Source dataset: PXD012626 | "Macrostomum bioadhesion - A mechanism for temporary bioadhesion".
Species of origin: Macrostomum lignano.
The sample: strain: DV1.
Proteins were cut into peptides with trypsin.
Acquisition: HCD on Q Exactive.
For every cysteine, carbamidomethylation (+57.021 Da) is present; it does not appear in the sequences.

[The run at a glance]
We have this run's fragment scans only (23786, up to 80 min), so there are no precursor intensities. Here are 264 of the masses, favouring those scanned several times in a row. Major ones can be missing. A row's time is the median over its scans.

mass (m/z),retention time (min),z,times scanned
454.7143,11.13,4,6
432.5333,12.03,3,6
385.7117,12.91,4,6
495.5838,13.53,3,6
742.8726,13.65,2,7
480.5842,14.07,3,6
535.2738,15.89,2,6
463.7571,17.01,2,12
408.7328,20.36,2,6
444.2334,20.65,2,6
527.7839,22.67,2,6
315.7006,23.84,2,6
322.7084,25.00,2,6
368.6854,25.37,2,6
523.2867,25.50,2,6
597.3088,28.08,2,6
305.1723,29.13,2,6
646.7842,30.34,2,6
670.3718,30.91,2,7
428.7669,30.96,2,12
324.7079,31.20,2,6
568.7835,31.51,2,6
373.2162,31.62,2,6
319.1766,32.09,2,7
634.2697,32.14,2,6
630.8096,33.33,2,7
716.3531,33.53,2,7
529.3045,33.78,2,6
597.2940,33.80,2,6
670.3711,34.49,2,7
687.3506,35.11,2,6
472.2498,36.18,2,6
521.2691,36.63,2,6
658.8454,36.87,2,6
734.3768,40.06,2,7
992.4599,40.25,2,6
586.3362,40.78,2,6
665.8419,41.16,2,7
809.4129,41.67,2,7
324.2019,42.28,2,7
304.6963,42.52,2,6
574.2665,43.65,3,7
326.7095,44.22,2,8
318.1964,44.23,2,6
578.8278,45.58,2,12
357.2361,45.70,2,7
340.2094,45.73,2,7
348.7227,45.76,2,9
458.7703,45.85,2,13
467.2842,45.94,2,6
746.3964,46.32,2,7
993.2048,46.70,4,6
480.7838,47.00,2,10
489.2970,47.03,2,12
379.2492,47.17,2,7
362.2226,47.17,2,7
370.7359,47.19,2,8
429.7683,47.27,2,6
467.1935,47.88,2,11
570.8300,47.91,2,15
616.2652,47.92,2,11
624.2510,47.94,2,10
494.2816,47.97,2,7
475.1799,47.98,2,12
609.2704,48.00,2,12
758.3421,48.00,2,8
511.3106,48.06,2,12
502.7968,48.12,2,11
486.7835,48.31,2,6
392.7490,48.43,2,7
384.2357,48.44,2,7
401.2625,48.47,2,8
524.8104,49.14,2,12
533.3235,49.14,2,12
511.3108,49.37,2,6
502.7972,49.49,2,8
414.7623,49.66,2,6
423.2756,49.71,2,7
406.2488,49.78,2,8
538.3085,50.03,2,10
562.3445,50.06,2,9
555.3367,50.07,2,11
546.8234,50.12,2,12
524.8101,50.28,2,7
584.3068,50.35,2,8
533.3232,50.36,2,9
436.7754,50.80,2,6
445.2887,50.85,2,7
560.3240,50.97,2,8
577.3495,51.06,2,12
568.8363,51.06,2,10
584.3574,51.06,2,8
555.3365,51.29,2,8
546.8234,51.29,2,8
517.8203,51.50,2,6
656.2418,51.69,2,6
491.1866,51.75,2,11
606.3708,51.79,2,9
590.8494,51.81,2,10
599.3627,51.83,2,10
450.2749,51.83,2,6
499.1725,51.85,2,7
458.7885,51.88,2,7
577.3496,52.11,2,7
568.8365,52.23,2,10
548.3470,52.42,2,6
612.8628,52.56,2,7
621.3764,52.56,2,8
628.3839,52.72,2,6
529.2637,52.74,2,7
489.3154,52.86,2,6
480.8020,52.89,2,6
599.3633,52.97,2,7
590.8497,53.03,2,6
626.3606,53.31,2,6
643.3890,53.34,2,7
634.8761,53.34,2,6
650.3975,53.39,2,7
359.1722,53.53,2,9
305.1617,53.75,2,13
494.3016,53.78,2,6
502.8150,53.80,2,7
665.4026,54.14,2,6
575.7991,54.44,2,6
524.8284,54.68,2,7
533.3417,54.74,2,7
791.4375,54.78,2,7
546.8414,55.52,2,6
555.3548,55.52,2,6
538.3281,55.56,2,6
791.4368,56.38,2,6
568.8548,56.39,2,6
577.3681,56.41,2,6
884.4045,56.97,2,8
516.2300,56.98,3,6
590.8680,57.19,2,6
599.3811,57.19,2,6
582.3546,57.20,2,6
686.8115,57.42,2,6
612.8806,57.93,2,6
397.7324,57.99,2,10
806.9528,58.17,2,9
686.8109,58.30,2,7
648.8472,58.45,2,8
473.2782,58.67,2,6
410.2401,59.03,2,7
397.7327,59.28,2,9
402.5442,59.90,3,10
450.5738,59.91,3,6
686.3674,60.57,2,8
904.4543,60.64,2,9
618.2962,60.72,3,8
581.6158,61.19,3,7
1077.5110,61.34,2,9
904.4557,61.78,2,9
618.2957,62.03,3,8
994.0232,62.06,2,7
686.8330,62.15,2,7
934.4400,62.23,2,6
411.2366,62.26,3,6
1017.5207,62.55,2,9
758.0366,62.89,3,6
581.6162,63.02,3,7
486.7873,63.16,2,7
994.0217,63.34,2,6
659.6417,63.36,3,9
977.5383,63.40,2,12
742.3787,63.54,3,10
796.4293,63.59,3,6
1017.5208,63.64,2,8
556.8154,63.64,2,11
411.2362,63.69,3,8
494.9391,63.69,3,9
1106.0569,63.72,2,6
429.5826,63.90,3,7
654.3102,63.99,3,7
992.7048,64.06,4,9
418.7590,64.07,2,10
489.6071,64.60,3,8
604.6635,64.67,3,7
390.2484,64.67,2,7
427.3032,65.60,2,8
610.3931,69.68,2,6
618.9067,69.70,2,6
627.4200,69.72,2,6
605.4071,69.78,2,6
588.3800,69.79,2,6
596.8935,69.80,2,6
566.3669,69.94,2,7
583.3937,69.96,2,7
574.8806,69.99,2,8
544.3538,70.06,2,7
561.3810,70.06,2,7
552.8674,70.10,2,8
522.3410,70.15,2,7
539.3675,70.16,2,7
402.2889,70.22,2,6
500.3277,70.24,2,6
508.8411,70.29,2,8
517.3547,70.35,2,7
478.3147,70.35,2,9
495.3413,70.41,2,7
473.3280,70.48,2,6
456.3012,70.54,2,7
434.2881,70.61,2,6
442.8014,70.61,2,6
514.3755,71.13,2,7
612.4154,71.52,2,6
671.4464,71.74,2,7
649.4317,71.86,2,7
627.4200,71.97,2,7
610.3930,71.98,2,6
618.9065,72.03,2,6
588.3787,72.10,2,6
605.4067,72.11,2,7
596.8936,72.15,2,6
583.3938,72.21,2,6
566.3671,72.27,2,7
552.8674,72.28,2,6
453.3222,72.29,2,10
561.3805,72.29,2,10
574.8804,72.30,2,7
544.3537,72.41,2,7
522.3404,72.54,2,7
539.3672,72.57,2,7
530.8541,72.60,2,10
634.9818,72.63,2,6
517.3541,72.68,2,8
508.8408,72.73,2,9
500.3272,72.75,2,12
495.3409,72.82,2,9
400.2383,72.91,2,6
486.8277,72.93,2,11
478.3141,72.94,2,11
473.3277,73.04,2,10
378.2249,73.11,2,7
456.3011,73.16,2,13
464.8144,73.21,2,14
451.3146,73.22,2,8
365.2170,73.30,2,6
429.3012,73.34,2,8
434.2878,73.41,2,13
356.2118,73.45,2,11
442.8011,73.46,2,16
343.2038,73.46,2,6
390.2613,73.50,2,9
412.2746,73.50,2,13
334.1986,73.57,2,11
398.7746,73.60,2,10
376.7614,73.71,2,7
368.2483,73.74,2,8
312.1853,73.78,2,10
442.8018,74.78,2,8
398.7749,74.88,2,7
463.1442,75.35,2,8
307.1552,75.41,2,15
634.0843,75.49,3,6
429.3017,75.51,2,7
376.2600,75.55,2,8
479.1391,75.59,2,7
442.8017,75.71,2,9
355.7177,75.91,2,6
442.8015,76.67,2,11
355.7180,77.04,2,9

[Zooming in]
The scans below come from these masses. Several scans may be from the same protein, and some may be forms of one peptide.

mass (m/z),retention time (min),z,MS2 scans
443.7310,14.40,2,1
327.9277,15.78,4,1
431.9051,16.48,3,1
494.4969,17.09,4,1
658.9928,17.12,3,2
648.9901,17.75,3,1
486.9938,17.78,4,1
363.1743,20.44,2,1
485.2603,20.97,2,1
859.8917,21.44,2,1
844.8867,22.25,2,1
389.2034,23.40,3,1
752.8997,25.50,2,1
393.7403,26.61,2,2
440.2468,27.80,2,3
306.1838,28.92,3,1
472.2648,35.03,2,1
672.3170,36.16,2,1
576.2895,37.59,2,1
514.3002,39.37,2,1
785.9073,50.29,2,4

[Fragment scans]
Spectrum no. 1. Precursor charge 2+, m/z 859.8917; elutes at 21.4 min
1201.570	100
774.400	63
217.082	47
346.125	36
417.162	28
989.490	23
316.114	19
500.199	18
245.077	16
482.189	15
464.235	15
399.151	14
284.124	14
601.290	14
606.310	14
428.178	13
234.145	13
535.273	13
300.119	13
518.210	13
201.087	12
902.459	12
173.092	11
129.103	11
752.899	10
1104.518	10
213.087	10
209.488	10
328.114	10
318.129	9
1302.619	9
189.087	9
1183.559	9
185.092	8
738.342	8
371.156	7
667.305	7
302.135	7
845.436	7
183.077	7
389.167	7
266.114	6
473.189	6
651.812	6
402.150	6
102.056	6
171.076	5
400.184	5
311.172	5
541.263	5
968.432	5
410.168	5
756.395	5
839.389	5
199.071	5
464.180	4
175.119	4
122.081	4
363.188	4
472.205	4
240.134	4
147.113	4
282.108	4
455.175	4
Assigned peaks: 147.113: y1 +K | 234.145: y2 +S | 363.188: y3 +E | 464.235: y4 +T | 535.273: y5 +A | 606.310: y6 +A | 774.400: y8 +PA | 845.436: y9 +A | 902.459: y10 +G | 989.490: y11 +S | 1104.518: y12 +D | 1201.570: y13 +P | 601.290: y13++ | 1302.619: y14 +T | 651.812: y14++ | 217.082: b2 +TD | 346.125: b3 +E | 417.162: b4 +A | 518.210: b5 +T | 129.103: y1-H2O | 756.395: y8-H2O | 1183.559: y13-H2O | 199.071: b2-H2O | 328.114: b3-H2O | 399.151: b4-H2O | 500.199: b5-H2O | 189.087: a2 | 318.129: a3 | 389.167: a4 | 173.092: internal-AT | 183.077: internal-EA-H2O | 185.092: internal-PD-CO | 201.087: internal-EA | 213.087: internal-PD | 240.134: internal-APA | 245.077: internal-DE | 282.108: internal-PDS-H2O | 284.124: internal-EAT-H2O | 300.119: internal-PDS | 302.135: internal-EAT | 311.172: internal-APAA | 316.114: internal-DEA | 428.178: internal-PDSGA | 541.263: internal-PAAATE | 102.056: E immonium
ID: TDEATPDSGAPAAATESK
Confidence: 99%
Source protein: a variant or close relative of Calnexin (BOX15_Mlig033895g1, A0A267H5K1)

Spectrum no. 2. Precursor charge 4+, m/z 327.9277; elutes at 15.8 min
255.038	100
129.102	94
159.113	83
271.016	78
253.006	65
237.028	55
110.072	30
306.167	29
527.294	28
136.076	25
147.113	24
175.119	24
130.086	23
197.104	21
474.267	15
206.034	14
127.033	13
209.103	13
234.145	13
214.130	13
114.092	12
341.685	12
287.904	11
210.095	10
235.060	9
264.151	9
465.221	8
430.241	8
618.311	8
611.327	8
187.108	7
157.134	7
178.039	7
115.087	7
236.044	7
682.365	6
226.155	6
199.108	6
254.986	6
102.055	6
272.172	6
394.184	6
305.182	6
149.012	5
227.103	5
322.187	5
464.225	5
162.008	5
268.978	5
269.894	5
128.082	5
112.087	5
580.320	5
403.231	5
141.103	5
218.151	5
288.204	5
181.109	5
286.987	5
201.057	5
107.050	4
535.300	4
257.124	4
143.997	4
Assigned peaks: 147.113: y1 +K | 234.145: y2 +S | 305.182: y3 +A | 618.311: y6 +PES | 214.130: b2 +GR | 464.225: b4 +YS | 129.102: y1-H2O | 130.086: y1-NH3 | 197.104: b2-NH3 | 102.055: E immonium | 112.087: R-NH3 immonium | 136.076: Y immonium
ID: GRYSVKPESASK
Confidence: 90%
Source protein: a variant or close relative of Large ribosomal subunit protein uL22 (BOX15_Mlig017908g1, A0A267DDW6)

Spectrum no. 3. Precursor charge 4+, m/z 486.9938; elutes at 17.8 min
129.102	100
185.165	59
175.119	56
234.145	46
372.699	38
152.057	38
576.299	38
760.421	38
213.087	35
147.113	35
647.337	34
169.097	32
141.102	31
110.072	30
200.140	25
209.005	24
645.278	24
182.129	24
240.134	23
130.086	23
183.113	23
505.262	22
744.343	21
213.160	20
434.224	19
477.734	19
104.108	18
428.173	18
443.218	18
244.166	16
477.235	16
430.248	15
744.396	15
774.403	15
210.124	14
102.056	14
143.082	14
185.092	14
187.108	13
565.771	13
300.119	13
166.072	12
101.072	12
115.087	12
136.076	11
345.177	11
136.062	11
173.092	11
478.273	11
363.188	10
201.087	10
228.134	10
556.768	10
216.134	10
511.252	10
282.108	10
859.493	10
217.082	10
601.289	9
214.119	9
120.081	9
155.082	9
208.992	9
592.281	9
Assigned peaks: 147.113: y1 +K | 234.145: y2 +S | 363.188: y3 +E | 434.224: y4 +A | 505.262: y5 +A | 576.299: y6 +A | 647.337: y7 +A | 744.396: y8 +P | 372.699: y8++ | 129.102: b2++ +KK | 774.403: b7 | 565.771: b11++ | 601.289: b12++ +A | 130.086: y1-NH3 | 216.134: y2-H2O | 345.177: y3-H2O | 173.092: y3-H2O++ | 228.134: b4-H2O++ | 556.768: b11-H2O++ | 592.281: b12-H2O++ | 214.119: internal-AAA | 240.134: internal-APA | 282.108: internal-PDS-H2O | 300.119: internal-PDS | 511.252: internal-PAAAAE | 102.056: E immonium
ID: KKTDEATPDSGAPAAAAESK
Confidence: 99%
Source protein: Calnexin (BOX15_Mlig033895g1, A0A267H5K1)

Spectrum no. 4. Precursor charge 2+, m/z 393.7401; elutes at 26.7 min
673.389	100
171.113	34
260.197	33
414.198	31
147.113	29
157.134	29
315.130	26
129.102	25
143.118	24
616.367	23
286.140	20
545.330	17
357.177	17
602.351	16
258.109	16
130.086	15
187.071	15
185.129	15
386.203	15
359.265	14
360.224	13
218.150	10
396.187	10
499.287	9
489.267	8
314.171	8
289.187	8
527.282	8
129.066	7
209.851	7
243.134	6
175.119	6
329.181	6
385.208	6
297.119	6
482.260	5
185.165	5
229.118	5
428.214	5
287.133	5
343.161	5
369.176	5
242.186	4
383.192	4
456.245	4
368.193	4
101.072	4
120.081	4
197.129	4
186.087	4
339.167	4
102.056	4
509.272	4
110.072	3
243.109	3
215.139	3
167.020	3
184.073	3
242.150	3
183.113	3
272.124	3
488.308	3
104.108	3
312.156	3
Assigned peaks: 147.113: y1 +K | 260.197: y2 +I | 359.265: y3 +V | 488.308: y4 +E | 545.330: y5 +G | 616.367: y6 +A | 673.389: y7 +G | 171.113: b2 +LG | 242.150: b3 +A | 428.214: b5 +GE | 527.282: b6 +V | 129.102: y1-H2O | 130.086: y1-NH3 | 242.186: y2-H2O | 509.272: b6-H2O | 143.118: a2 | 499.287: a6 | 101.072: internal-GA-CO | 129.066: internal-GA | 186.087: internal-GAG | 187.071: internal-GE | 229.118: internal-EV | 258.109: internal-AGE | 286.140: internal-GEV | 315.130: internal-GAGE | 357.177: internal-AGEV | 102.056: E immonium
ID: LGAGEVIK
Confidence: 99%
Source protein: peptidylprolyl isomerase (BOX15_Mlig028979g1, A0A267F7U4)

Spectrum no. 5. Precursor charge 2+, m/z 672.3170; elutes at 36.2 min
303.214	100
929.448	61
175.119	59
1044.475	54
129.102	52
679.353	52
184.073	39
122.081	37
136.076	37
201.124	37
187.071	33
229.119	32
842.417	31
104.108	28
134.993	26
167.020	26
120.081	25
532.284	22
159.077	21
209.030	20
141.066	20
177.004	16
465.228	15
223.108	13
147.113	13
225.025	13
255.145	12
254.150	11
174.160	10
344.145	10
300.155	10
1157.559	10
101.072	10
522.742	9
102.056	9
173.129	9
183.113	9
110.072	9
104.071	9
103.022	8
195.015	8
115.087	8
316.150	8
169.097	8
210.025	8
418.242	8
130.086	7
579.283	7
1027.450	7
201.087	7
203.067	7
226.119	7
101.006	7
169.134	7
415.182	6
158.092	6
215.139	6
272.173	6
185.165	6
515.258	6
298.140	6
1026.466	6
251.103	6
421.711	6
Assigned peaks: 175.119: y1 +R | 303.214: y2 +K | 418.242: y3 +D | 532.284: y4 +N | 679.353: y5 +F | 842.417: y6 +Y | 421.711: y6++ | 929.448: y7 +S | 465.228: y7++ | 1044.475: y8 +D | 522.742: y8++ | 1157.559: y9 +L | 579.283: y9++ | 187.071: b2 +AD | 300.155: b3 +L | 415.182: b4 +D | 158.092: y1-NH3 | 515.258: y4-NH3 | 1026.466: y8-H2O | 1027.450: y8-NH3 | 159.077: a2 | 201.124: internal-DL-CO | 203.067: internal-DS | 223.108: internal-SY-CO | 229.119: internal-DL | 251.103: internal-SY | 298.140: internal-LDS-H2O | 316.150: internal-LDS | 344.145: internal-DLD | 120.081: F immonium | 136.076: Y immonium
ID: ADLDSYFNDKR
Confidence: 99%
Source protein: Calnexin (BOX15_Mlig033895g1, A0A267H5K1)

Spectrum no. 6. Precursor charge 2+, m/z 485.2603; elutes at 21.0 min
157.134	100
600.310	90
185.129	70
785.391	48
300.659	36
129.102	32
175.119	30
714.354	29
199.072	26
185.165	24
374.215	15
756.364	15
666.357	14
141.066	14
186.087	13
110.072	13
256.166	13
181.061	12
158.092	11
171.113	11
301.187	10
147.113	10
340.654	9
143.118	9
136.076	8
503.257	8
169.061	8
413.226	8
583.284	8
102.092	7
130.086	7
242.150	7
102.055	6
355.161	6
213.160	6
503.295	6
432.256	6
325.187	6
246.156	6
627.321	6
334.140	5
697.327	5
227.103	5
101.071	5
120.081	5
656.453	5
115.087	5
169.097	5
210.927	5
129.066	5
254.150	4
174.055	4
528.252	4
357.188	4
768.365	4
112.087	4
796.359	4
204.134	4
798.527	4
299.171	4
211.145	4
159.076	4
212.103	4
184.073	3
Assigned peaks: 175.119: y1 +R | 246.156: y2 +A | 374.215: y3 +Q | 503.257: y4 +E | 600.310: y5 +P | 300.659: y5++ | 714.354: y6 +N | 785.391: y7 +A | 185.129: b2 +AL | 256.166: b3 +A | 158.092: y1-NH3 | 357.188: y3-NH3 | 583.284: y5-NH3 | 697.327: y6-NH3 | 768.365: y7-NH3 | 157.134: a2 | 186.087: internal-AN | 212.103: internal-NP | 227.103: internal-PE | 299.171: internal-LAN | 355.161: internal-PEQ | 101.071: Q immonium | 102.055: E immonium | 112.087: R-NH3 immonium
ID: ALANPEQAR
Confidence: 99%
Source protein: Xaa-Pro dipeptidase (A0A1I8G4L0)

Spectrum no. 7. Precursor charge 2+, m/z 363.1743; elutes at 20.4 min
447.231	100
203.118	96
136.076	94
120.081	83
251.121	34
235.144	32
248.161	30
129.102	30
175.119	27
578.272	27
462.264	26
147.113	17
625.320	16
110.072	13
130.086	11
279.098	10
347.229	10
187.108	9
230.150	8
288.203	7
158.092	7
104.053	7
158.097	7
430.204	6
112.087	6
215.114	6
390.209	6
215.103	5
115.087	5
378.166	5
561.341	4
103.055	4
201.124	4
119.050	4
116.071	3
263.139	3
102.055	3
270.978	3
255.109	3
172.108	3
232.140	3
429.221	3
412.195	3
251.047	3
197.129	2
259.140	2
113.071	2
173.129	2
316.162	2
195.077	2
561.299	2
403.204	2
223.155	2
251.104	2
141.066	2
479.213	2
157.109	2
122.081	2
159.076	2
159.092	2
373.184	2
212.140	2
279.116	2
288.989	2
Assigned peaks: 175.119: y1 +R | 232.140: y2 +G | 390.209: y4 +GT | 447.231: y5 +G | 578.272: y6 +M | 279.116: b2 +FM | 157.109: y1-H2O | 158.092: y1-NH3 | 215.114: y2-NH3 | 316.162: y3-NH3 | 373.184: y4-NH3 | 429.221: y5-H2O | 430.204: y5-NH3 | 251.121: a2 | 104.053: M immonium | 112.087: R-NH3 immonium | 120.081: F immonium
ID: FMGGTGR
Confidence: 99%
Source protein: Large ribosomal subunit protein uL22 (BOX15_Mlig017908g1, A0A267DDW6)

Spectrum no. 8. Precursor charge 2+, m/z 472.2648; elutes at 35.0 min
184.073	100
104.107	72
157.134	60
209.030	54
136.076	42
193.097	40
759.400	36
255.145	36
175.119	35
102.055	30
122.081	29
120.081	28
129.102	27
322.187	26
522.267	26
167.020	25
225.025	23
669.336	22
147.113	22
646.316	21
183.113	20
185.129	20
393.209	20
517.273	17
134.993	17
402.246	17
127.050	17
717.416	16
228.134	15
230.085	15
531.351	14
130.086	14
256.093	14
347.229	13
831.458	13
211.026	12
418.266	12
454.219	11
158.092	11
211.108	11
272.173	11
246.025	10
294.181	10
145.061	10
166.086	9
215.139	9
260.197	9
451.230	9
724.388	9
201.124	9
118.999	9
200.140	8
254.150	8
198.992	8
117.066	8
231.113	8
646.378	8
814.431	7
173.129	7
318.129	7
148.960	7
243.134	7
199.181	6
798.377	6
Assigned peaks: 175.119: y1 +R | 402.246: y3 +LN | 517.273: y4 +D | 646.316: y5 +E | 759.400: y6 +L | 185.129: b2 +AI | 158.092: y1-NH3 | 157.134: a2 | 102.055: E immonium
ID: AILEDLNR
Confidence: 98%
Source protein: Long-chain-fatty-acid--CoA ligase (BOX15_Mlig017940g2, A0A267G821)
Probably co-isolated: LNADLASLK (2+), giving 147.113: y1 | 228.134: b2 | 260.197: y2 | 347.229: y3 | 418.266: y4 | 531.351: y5 | 646.378: y6 | 717.416: y7 | 831.458: y8

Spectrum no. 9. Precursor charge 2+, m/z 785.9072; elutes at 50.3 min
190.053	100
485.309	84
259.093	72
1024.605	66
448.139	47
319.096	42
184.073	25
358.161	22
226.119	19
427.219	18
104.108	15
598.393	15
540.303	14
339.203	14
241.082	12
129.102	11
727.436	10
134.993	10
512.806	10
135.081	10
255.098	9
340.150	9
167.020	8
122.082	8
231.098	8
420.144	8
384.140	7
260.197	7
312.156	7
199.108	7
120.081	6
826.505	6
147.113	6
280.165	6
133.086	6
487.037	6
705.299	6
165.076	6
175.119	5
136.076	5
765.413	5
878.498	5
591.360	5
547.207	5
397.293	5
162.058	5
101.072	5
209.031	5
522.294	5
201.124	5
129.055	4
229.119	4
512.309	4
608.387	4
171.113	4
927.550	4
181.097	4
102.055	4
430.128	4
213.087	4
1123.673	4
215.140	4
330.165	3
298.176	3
Assigned peaks: 147.113: y1 +K | 260.197: y2 +I | 485.309: y4 +PQ | 598.393: y5 +L | 727.436: y6 +E | 826.505: y7 +V | 927.550: y8 +T | 1024.605: y9 +P | 512.806: y9++ | 1123.673: y10 +V | 190.053: b1 +(ac)-M(ox) | 319.096: b2 +E | 448.139: b3 +E | 547.207: b4 +V | 129.102: y1-H2O | 255.098: b2-CH4SO | 384.140: b3-CH4SO | 430.128: b3-H2O | 162.058: a1 | 420.144: a3 | 171.113: internal-PT-CO | 181.097: internal-PT-H2O | 199.108: internal-PT | 201.124: internal-TV | 226.119: internal-PQ | 229.119: internal-EV | 231.098: internal-EE-CO | 241.082: internal-EE-H2O | 259.093: internal-EE | 280.165: internal-VPT-H2O | 298.176: internal-VPT | 312.156: internal-TVE-H2O | 330.165: internal-TVE | 339.203: internal-LPQ | 340.150: internal-EEV-H2O | 358.161: internal-EEV | 427.219: internal-EVPT | 540.303: internal-PTVEL | 101.072: Q immonium | 102.055: E immonium
ID: (ac)-M(ox)EEVPTVELPQIK
Confidence: 99%
Source protein: Ribosomal_S7 domain-containing protein (A0A1I8GDL2)

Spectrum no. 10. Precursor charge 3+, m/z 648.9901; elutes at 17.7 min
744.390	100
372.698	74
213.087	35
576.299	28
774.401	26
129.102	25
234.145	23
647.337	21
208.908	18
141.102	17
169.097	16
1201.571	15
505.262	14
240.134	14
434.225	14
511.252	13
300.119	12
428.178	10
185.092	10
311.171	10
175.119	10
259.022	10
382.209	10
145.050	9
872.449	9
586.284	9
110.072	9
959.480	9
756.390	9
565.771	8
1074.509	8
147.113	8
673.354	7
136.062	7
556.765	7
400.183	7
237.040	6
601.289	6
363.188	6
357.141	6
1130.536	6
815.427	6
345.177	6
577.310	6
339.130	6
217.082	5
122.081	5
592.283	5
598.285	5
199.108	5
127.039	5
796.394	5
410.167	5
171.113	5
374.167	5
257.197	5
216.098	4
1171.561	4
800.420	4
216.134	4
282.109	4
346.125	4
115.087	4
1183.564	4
Same neutral mass as scan 3, in a different charge state and at about the same time. Recurring here: that scan's y2, y3, y4, y5, y6, y7, y8 and y8++.
Assigned peaks: 147.113: y1 +K | 234.145: y2 +S | 363.188: y3 +E | 434.225: y4 +A | 505.262: y5 +A | 576.299: y6 +A | 647.337: y7 +A | 744.390: y8 +P | 372.698: y8++ | 815.427: y9 +A | 872.449: y10 +G | 959.480: y11 +S | 1074.509: y12 +D | 1171.561: y13 +P | 586.284: y13++ | 257.197: b2 +KK | 129.102: b2++ | 673.354: b6 | 774.401: b7 +T | 1130.536: b11 | 565.771: b11++ | 1201.571: b12 +A | 601.289: b12++ | 216.134: y2-H2O | 345.177: y3-H2O | 171.113: b3-NH3++ | 756.390: b7-H2O | 556.765: b11-H2O++ | 1183.564: b12-H2O | 592.283: b12-H2O++ | 141.102: internal-AP-CO | 169.097: internal-AP | 185.092: internal-PD-CO | 199.108: internal-TP | 213.087: internal-PD | 216.098: internal-SGA | 217.082: internal-TD | 240.134: internal-APA | 282.109: internal-PDS-H2O | 300.119: internal-PDS | 311.171: internal-APAA | 346.125: internal-TDE | 357.141: internal-PDSG | 382.209: internal-PAAAA | 428.178: internal-PDSGA | 511.252: internal-PAAAAE
ID: KKTDEATPDSGAPAAAAESK
Confidence: 99%
Source protein: Calnexin (BOX15_Mlig033895g1, A0A267H5K1)

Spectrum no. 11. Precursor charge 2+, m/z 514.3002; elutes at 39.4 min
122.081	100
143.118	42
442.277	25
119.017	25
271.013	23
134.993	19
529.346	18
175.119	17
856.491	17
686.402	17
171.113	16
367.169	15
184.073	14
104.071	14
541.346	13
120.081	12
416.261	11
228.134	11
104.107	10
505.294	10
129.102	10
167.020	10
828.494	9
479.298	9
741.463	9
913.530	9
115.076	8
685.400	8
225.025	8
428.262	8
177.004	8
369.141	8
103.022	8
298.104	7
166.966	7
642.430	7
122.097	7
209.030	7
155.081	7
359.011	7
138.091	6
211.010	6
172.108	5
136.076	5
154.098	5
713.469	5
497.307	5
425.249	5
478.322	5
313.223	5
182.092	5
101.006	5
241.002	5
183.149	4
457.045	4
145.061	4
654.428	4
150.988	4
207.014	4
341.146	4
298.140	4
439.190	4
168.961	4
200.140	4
Assigned peaks: 175.119: y1 +R | 416.261: y4 +AAV | 529.346: y5 +L | 642.430: y6 +L | 713.469: y7 +A | 828.494: y8 +D | 182.092: b2-H2O | 298.104: b3-NH3 | 369.141: b4-NH3 | 172.108: a2 | 505.294: precursor-H2O++
ID: QADALLAAVR
Confidence: 90%
Source protein: Uncharacterized protein (BOX15_Mlig014073g2, A0A267G2F4)
Probably co-isolated: AVDSLVPIGR (2+), giving 171.113: b2 | 442.277: y4 | 541.346: y5 | 654.428: y6 | 741.463: y7 | 856.491: y8

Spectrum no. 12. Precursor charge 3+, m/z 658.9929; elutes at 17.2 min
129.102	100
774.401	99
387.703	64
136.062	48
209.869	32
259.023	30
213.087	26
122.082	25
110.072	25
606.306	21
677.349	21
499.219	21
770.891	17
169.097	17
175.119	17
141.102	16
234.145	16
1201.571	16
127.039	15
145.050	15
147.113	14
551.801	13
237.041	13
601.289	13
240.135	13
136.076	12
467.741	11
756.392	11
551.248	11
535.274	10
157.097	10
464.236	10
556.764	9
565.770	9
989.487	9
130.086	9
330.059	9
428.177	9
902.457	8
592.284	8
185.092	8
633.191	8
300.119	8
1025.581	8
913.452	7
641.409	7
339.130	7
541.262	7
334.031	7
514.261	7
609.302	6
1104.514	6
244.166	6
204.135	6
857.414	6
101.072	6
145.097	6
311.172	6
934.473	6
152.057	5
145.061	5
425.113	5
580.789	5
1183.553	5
Against scan 1, the neutral mass is about 256.19 Da heavier. Shared peaks include scan 1's y1, y2, y4, y5, y6, y10, y11 and y12. Shifted by that mass: that scan's b5 to 774.401 (b7 here).
Assigned peaks: 147.113: y1 +K | 234.145: y2 +S | 464.236: y4 +TE | 535.274: y5 +A | 606.306: y6 +A | 677.349: y7 +A | 902.457: y10 +GAP | 989.487: y11 +S | 1104.514: y12 +D | 129.102: b2++ +KK | 774.401: b7 | 387.703: b7++ | 565.770: b11++ | 1201.571: b12 +A | 601.289: b12++ | 130.086: y1-NH3 | 756.392: b7-H2O | 556.764: b11-H2O++ | 1183.553: b12-H2O | 592.284: b12-H2O++ | 141.102: internal-AP-CO | 145.061: internal-SG | 169.097: internal-AP | 185.092: internal-PD-CO | 213.087: internal-PD | 240.135: internal-APA | 300.119: internal-PDS | 311.172: internal-APAA | 428.177: internal-PDSGA | 541.262: internal-PAAATE
ID: KKTDEATPDSGAPAAATESK
Confidence: 99%
Source protein: a variant or close relative of Calnexin (BOX15_Mlig033895g1, A0A267H5K1)

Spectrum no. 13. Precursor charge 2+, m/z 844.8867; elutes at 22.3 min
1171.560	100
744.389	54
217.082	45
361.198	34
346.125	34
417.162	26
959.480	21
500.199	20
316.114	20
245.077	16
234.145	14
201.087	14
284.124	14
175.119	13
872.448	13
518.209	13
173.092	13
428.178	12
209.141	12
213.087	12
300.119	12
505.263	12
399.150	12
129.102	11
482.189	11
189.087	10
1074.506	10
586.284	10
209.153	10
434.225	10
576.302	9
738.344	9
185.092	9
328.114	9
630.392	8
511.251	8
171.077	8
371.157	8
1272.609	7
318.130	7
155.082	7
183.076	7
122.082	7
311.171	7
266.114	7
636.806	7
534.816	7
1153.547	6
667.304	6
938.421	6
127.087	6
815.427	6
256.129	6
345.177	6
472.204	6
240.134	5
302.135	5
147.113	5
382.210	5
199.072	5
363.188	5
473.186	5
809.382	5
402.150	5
Relative to scan 3, the neutral mass is about 256.19 Da lighter. The peaks in common include that scan's y1, y2, y3, y4, y5, y6 and y8. Shifted by that mass: that scan's b7 to 518.209 (b5 here).
Assigned peaks: 147.113: y1 +K | 234.145: y2 +S | 363.188: y3 +E | 434.225: y4 +A | 505.263: y5 +A | 576.302: y6 +A | 744.389: y8 +PA | 815.427: y9 +A | 872.448: y10 +G | 959.480: y11 +S | 1074.506: y12 +D | 1171.560: y13 +P | 586.284: y13++ | 1272.609: y14 +T | 636.806: y14++ | 217.082: b2 +TD | 346.125: b3 +E | 417.162: b4 +A | 518.209: b5 +T | 129.102: y1-H2O | 345.177: y3-H2O | 1153.547: y13-H2O | 199.072: b2-H2O | 328.114: b3-H2O | 399.150: b4-H2O | 500.199: b5-H2O | 189.087: a2 | 318.130: a3 | 155.082: internal-AT-H2O | 173.092: internal-AT | 183.076: internal-EA-H2O | 185.092: internal-PD-CO | 201.087: internal-EA | 213.087: internal-PD | 240.134: internal-APA | 245.077: internal-DE | 284.124: internal-EAT-H2O | 300.119: internal-PDS | 302.135: internal-EAT | 311.171: internal-APAA | 316.114: internal-DEA | 382.210: internal-PAAAA | 428.178: internal-PDSGA | 511.251: internal-PAAAAE
ID: TDEATPDSGAPAAAAESK
Confidence: 99%
Source protein: Calnexin (BOX15_Mlig033895g1, A0A267H5K1)

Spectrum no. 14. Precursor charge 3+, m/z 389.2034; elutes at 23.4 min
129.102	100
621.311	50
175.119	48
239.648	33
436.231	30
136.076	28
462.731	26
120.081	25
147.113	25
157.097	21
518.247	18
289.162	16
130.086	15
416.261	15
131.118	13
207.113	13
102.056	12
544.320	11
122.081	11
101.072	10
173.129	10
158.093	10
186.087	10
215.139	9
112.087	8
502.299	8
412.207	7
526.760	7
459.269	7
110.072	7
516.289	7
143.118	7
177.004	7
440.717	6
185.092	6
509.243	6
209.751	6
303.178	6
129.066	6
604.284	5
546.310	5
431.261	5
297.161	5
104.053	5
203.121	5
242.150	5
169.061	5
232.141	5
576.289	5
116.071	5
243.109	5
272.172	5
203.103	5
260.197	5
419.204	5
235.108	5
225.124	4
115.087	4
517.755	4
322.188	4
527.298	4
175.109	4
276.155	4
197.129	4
Assigned peaks: 175.119: y1 +R | 239.648: y3++ +FR | 297.161: y4++ +D | 412.207: y6++ +TE | 462.731: y7++ +T | 526.760: y8++ +Q | 242.150: b2 +LQ | 158.093: y1-NH3 | 576.289: y4-NH3 | 517.755: y8-H2O++ | 518.247: y8-NH3++ | 225.124: b2-NH3 | 419.204: internal-DFR | 101.072: Q immonium | 102.056: E immonium | 112.087: R-NH3 immonium | 120.081: F immonium
ID: LQTTEDFRR
Confidence: 99%
Source protein: Xaa-Pro dipeptidase (A0A1I8G4L0)

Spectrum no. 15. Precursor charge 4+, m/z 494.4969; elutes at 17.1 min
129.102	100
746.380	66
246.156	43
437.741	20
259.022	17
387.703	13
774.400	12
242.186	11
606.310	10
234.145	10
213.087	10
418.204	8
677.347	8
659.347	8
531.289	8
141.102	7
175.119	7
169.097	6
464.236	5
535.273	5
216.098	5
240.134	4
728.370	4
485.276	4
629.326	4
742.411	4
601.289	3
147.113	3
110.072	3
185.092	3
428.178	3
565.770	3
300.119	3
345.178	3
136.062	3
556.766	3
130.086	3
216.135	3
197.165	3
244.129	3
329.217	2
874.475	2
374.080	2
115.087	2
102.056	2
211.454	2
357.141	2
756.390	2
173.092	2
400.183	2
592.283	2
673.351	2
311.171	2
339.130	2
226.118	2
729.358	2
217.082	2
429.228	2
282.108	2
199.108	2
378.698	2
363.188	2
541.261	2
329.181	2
The same neutral mass as scan 12, in a different charge state and at about the same time. The peaks in common include scan 12's b11++, b12++, y1, y2, y4, y5, y6 and y7.
Assigned peaks: 147.113: y1 +K | 234.145: y2 +S | 363.188: y3 +E | 464.236: y4 +T | 535.273: y5 +A | 606.310: y6 +A | 677.347: y7 +A | 129.102: b2++ +KK | 673.351: b6 | 774.400: b7 +T | 387.703: b7++ | 565.770: b11++ | 601.289: b12++ +A | 130.086: y1-NH3 | 216.135: y2-H2O | 345.178: y3-H2O | 173.092: y3-H2O++ | 756.390: b7-H2O | 378.698: b7-H2O++ | 556.766: b11-H2O++ | 592.283: b12-H2O++ | 141.102: internal-AP-CO | 169.097: internal-AP | 185.092: internal-PD-CO | 199.108: internal-TP | 213.087: internal-PD | 216.098: internal-SGA | 217.082: internal-TD | 226.118: internal-GAP | 240.134: internal-APA | 244.129: internal-AAT | 282.108: internal-PDS-H2O | 300.119: internal-PDS | 311.171: internal-APAA | 357.141: internal-PDSG | 428.178: internal-PDSGA | 541.261: internal-PAAATE | 102.056: E immonium
ID: KKTDEATPDSGAPAAATESK
Confidence: 99%
Source protein: a variant or close relative of Calnexin (BOX15_Mlig033895g1, A0A267H5K1)

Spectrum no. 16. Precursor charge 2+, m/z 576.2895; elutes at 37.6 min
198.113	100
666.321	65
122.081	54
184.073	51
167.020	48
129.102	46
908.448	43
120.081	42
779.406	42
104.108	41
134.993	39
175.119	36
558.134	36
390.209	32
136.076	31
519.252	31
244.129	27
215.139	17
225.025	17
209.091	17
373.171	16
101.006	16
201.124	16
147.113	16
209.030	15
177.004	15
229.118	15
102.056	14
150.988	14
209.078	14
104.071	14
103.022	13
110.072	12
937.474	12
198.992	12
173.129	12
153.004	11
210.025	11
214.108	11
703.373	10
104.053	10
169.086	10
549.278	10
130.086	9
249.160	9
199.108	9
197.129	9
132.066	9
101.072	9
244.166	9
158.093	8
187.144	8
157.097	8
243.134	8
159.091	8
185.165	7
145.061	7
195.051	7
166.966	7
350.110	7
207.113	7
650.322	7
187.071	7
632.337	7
Assigned peaks: 175.119: y1 +R | 390.209: y4 +GSA | 519.252: y5 +E | 666.321: y6 +F | 779.406: y7 +L | 908.448: y8 +E | 145.061: b2 +SG | 244.129: b3 +V | 373.171: b4 +E | 158.093: y1-NH3 | 102.056: E immonium | 120.081: F immonium
ID: SGVELFEGSAR
Confidence: 99%
Source protein: Glutathione reductase (A0A1I8I0W6)

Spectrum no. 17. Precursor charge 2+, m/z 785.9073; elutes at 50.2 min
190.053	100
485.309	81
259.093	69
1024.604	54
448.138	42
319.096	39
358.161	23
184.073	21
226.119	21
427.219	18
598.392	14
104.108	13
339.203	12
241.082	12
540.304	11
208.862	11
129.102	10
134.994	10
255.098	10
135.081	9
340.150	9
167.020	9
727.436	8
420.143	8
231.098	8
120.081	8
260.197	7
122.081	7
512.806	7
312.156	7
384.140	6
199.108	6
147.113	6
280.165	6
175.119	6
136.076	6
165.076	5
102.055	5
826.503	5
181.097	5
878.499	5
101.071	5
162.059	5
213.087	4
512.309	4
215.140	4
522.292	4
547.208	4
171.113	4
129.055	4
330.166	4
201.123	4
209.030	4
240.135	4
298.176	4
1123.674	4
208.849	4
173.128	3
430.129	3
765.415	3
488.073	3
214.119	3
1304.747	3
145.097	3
Same precursor as scan 9 and at about the same time. Recurring here: scan 9's y2, y4, y5, y6, y7, y9, y9++ and y10.
Assigned peaks: 147.113: y1 +K | 260.197: y2 +I | 485.309: y4 +PQ | 598.392: y5 +L | 727.436: y6 +E | 826.503: y7 +V | 1024.604: y9 +PT | 512.806: y9++ | 1123.674: y10 +V | 190.053: b1 +(ac)-M(ox) | 319.096: b2 +E | 448.138: b3 +E | 547.208: b4 +V | 129.102: y1-H2O | 255.098: b2-CH4SO | 384.140: b3-CH4SO | 430.129: b3-H2O | 162.059: a1 | 420.143: a3 | 171.113: internal-PT-CO | 173.128: internal-TV-CO | 181.097: internal-PT-H2O | 199.108: internal-PT | 201.123: internal-TV | 226.119: internal-PQ | 231.098: internal-EE-CO | 241.082: internal-EE-H2O | 259.093: internal-EE | 280.165: internal-VPT-H2O | 298.176: internal-VPT | 312.156: internal-TVE-H2O | 330.166: internal-TVE | 339.203: internal-LPQ | 340.150: internal-EEV-H2O | 358.161: internal-EEV | 427.219: internal-EVPT | 540.304: internal-PTVEL | 101.071: Q immonium | 102.055: E immonium
ID: (ac)-M(ox)EEVPTVELPQIK
Confidence: 99%
Source protein: Ribosomal_S7 domain-containing protein (A0A1I8GDL2)

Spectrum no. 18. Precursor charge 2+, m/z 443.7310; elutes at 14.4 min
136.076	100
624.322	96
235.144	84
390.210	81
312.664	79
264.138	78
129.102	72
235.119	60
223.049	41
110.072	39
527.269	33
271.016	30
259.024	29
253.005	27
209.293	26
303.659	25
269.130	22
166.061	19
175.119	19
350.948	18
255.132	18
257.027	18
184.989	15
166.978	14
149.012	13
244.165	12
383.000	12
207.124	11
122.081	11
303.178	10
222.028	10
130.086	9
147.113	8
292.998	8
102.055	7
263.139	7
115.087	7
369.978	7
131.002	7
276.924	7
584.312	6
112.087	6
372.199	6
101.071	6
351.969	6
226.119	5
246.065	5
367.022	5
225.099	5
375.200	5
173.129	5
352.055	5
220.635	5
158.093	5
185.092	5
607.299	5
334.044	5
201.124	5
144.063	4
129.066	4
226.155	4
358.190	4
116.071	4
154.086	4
Assigned peaks: 175.119: y1 +R | 303.178: y3 +AG | 390.210: y4 +S | 527.269: y5 +H | 264.138: y5++ | 624.322: y6 +P | 312.664: y6++ | 263.139: b2 +YV | 158.093: y1-NH3 | 372.199: y4-H2O | 255.132: y5-H2O++ | 607.299: y6-NH3 | 303.659: y6-H2O++ | 235.144: a2 | 101.071: internal-AG-CO | 129.066: internal-AG | 207.124: internal-PH-CO | 225.099: internal-HS | 235.119: internal-PH | 110.072: H immonium | 112.087: R-NH3 immonium | 136.076: Y immonium
ID: YVPHSAGR
Confidence: 80%
Source protein: Ribosomal_S7 domain-containing protein (A0A1I8GDL2), if the peptide is right

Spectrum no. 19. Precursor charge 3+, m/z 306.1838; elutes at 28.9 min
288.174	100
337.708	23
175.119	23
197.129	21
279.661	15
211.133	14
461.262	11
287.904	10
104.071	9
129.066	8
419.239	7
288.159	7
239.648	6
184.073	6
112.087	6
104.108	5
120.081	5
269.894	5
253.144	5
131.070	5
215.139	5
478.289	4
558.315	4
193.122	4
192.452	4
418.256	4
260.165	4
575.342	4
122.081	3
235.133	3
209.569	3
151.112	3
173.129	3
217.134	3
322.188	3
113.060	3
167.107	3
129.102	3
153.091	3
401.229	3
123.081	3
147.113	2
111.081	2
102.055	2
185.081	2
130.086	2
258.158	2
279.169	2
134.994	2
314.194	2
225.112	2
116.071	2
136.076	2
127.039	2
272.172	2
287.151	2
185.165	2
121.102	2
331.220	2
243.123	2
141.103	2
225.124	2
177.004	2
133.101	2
Assigned peaks: 175.119: y1 +R | 331.220: y2 +R | 478.289: y3 +F | 239.648: y3++ | 575.342: y4 +P | 288.174: y4++ | 192.452: y4+++ | 337.708: y5++ +V | 314.194: y2-NH3 | 461.262: y3-NH3 | 558.315: y4-NH3 | 279.661: y4-NH3++ | 225.124: b2-H2O | 102.055: a1 | 215.139: a2 | 197.129: internal-VP | 401.229: internal-PFR | 112.087: R-NH3 immonium | 120.081: F immonium
ID: EIVPFRR
Confidence: 99%
Source protein: Large ribosomal subunit protein uL22 (BOX15_Mlig017908g1, A0A267DDW6)

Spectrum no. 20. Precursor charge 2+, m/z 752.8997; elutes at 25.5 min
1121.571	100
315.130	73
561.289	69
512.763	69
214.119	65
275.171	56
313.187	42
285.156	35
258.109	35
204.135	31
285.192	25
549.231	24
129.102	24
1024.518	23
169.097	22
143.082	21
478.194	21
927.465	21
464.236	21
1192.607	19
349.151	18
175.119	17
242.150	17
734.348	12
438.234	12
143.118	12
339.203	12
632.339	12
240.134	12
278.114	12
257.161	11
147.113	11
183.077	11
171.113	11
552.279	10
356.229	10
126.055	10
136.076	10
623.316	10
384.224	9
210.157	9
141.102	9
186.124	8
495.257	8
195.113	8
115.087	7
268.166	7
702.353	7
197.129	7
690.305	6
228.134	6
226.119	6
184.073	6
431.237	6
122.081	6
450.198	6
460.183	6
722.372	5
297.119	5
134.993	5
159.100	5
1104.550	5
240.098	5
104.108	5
Assigned peaks: 175.119: y1 +R | 431.237: y4 +NAA | 702.353: y7 +AAE | 927.465: y9 +PQ | 464.236: y9++ | 1024.518: y10 +P | 512.763: y10++ | 1121.571: y11 +P | 561.289: y11++ | 1192.607: y12 +A | 143.082: b2 +AA | 214.119: b3 +A | 313.187: b4 +V | 384.224: b5 +A | 1104.550: y11-NH3 | 552.279: y11-H2O++ | 115.087: a2 | 186.124: a3 | 285.192: a4 | 356.229: a5 | 141.102: internal-AP-CO | 143.118: internal-AV-CO | 169.097: internal-AP | 171.113: internal-AV | 195.113: internal-PP | 226.119: internal-PQ | 242.150: internal-AAV | 268.166: internal-VAP | 297.119: internal-AEN-H2O | 315.130: internal-AEN | 339.203: internal-AVAP
ID: AAAVAPPPQAAENAAR
Confidence: 99%
Source protein: Uncharacterized protein (BOX15_Mlig014073g2, A0A267G2F4)

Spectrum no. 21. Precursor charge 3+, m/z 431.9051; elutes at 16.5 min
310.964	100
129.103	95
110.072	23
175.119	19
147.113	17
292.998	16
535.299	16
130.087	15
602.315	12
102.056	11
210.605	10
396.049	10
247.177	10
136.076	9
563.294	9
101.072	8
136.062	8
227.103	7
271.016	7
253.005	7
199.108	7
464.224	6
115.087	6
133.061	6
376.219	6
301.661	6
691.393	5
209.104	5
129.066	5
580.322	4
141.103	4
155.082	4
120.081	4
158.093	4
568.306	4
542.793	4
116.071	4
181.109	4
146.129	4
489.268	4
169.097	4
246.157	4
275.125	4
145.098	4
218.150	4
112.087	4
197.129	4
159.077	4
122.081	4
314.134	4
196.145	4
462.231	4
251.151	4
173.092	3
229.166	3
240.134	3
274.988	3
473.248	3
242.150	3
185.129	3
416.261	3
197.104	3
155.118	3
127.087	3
Assigned peaks: 147.113: y1 +K | 218.150: y2 +A | 145.098: y3++ +A | 376.219: y4 +S | 602.315: y6 +PE | 301.661: y6++ | 464.224: b4 | 563.294: b5 +V | 691.393: b6 +K | 129.103: y1-H2O | 130.087: y1-NH3 | 197.104: b2-NH3 | 535.299: a5 | 102.056: E immonium | 112.087: R-NH3 immonium | 136.076: Y immonium
ID: GRYSVKPESAAK picked at isotope +1
Confidence: 99%
Source protein: Large ribosomal subunit protein uL22 (BOX15_Mlig017908g1, A0A267DDW6)

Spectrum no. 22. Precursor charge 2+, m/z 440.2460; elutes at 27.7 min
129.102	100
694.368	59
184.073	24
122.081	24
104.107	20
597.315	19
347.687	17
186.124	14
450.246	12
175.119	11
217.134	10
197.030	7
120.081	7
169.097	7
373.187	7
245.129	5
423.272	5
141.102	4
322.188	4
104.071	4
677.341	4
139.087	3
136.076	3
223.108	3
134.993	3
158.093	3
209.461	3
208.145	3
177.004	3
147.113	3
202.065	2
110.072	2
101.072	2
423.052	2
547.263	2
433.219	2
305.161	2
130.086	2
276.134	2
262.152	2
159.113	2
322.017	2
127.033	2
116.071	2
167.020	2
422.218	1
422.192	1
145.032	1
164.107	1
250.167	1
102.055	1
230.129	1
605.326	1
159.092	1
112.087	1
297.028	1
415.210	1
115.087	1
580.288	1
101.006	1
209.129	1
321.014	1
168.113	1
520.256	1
Assigned peaks: 175.119: y1 +R | 322.188: y2 +F | 450.246: y3 +Q | 597.315: y4 +F | 694.368: y5 +P | 347.687: y5++ | 186.124: b2 +GK | 158.093: y1-NH3 | 305.161: y2-NH3 | 433.219: y3-NH3 | 580.288: y4-NH3 | 677.341: y5-NH3 | 168.113: b2-H2O | 169.097: b2-NH3 | 373.187: internal-PFQ | 520.256: internal-PFQF | 101.072: Q immonium | 112.087: R-NH3 immonium | 120.081: F immonium
ID: GKPFQFR
Confidence: 99%
Source protein: peptidylprolyl isomerase (BOX15_Mlig028979g1, A0A267F7U4)

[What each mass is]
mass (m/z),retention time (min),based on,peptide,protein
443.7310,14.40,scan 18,YVPHSAGR (uncertain),"Ribosomal_S7 domain-containing protein (A0A1I8GDL2), if the peptide is right"
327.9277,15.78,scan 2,GRYSVKPESASK,a variant or close relative of Large ribosomal subunit protein uL22 (A0A267DDW6)
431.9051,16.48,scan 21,GRYSVKPESAAK picked at isotope +1,Large ribosomal subunit protein uL22 (A0A267DDW6)
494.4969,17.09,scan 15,KKTDEATPDSGAPAAATESK,a variant or close relative of Calnexin (A0A267H5K1)
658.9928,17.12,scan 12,KKTDEATPDSGAPAAATESK,a variant or close relative of Calnexin (A0A267H5K1)
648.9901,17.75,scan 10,KKTDEATPDSGAPAAAAESK,Calnexin (A0A267H5K1)
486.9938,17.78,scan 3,KKTDEATPDSGAPAAAAESK,Calnexin (A0A267H5K1)
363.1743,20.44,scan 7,FMGGTGR,Large ribosomal subunit protein uL22 (A0A267DDW6)
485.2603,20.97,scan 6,ALANPEQAR,Xaa-Pro dipeptidase (A0A1I8G4L0)
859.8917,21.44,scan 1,TDEATPDSGAPAAATESK,a variant or close relative of Calnexin (A0A267H5K1)
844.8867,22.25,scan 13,TDEATPDSGAPAAAAESK,Calnexin (A0A267H5K1)
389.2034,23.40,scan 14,LQTTEDFRR,Xaa-Pro dipeptidase (A0A1I8G4L0)
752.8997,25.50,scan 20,AAAVAPPPQAAENAAR,Uncharacterized protein (A0A267G2F4)
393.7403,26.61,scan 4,LGAGEVIK,peptidylprolyl isomerase (A0A267F7U4)
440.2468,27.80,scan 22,GKPFQFR,peptidylprolyl isomerase (A0A267F7U4)
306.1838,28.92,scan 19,EIVPFRR,Large ribosomal subunit protein uL22 (A0A267DDW6)
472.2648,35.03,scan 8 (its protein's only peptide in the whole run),AILEDLNR,Long-chain-fatty-acid--CoA ligase (A0A267G821) (rests on one peptide)
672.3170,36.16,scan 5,ADLDSYFNDKR,Calnexin (A0A267H5K1)
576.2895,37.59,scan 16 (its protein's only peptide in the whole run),SGVELFEGSAR,Glutathione reductase (A0A1I8I0W6) (rests on one peptide)
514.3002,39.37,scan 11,QADALLAAVR,Uncharacterized protein (A0A267G2F4)
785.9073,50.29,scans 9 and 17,(ac)-M(ox)EEVPTVELPQIK,Ribosomal_S7 domain-containing protein (A0A1I8GDL2)

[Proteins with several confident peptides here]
- Scans 1, 3, 5, 10, 12, 13 and 15: 5 peptides of Calnexin (BOX15_Mlig033895g1, A0A267H5K1) or of its close relatives.
- Scans 2, 7, 19 and 21: 4 peptides of Large ribosomal subunit protein uL22 (BOX15_Mlig017908g1, A0A267DDW6) or of its close relatives.
- Scans 4 and 22: 2 peptides of peptidylprolyl isomerase (BOX15_Mlig028979g1, A0A267F7U4). These scans cover residues 44-58 of its 108 residues.
- Scans 6 and 14: 2 peptides of Xaa-Pro dipeptidase (A0A1I8G4L0). These scans cover residues 115-123 and 433-441 of its 500 residues.
- Scans 11 and 20: 2 peptides of Uncharacterized protein (BOX15_Mlig014073g2, A0A267G2F4). These scans cover residues 183-198 and 300-309 of its 340 residues.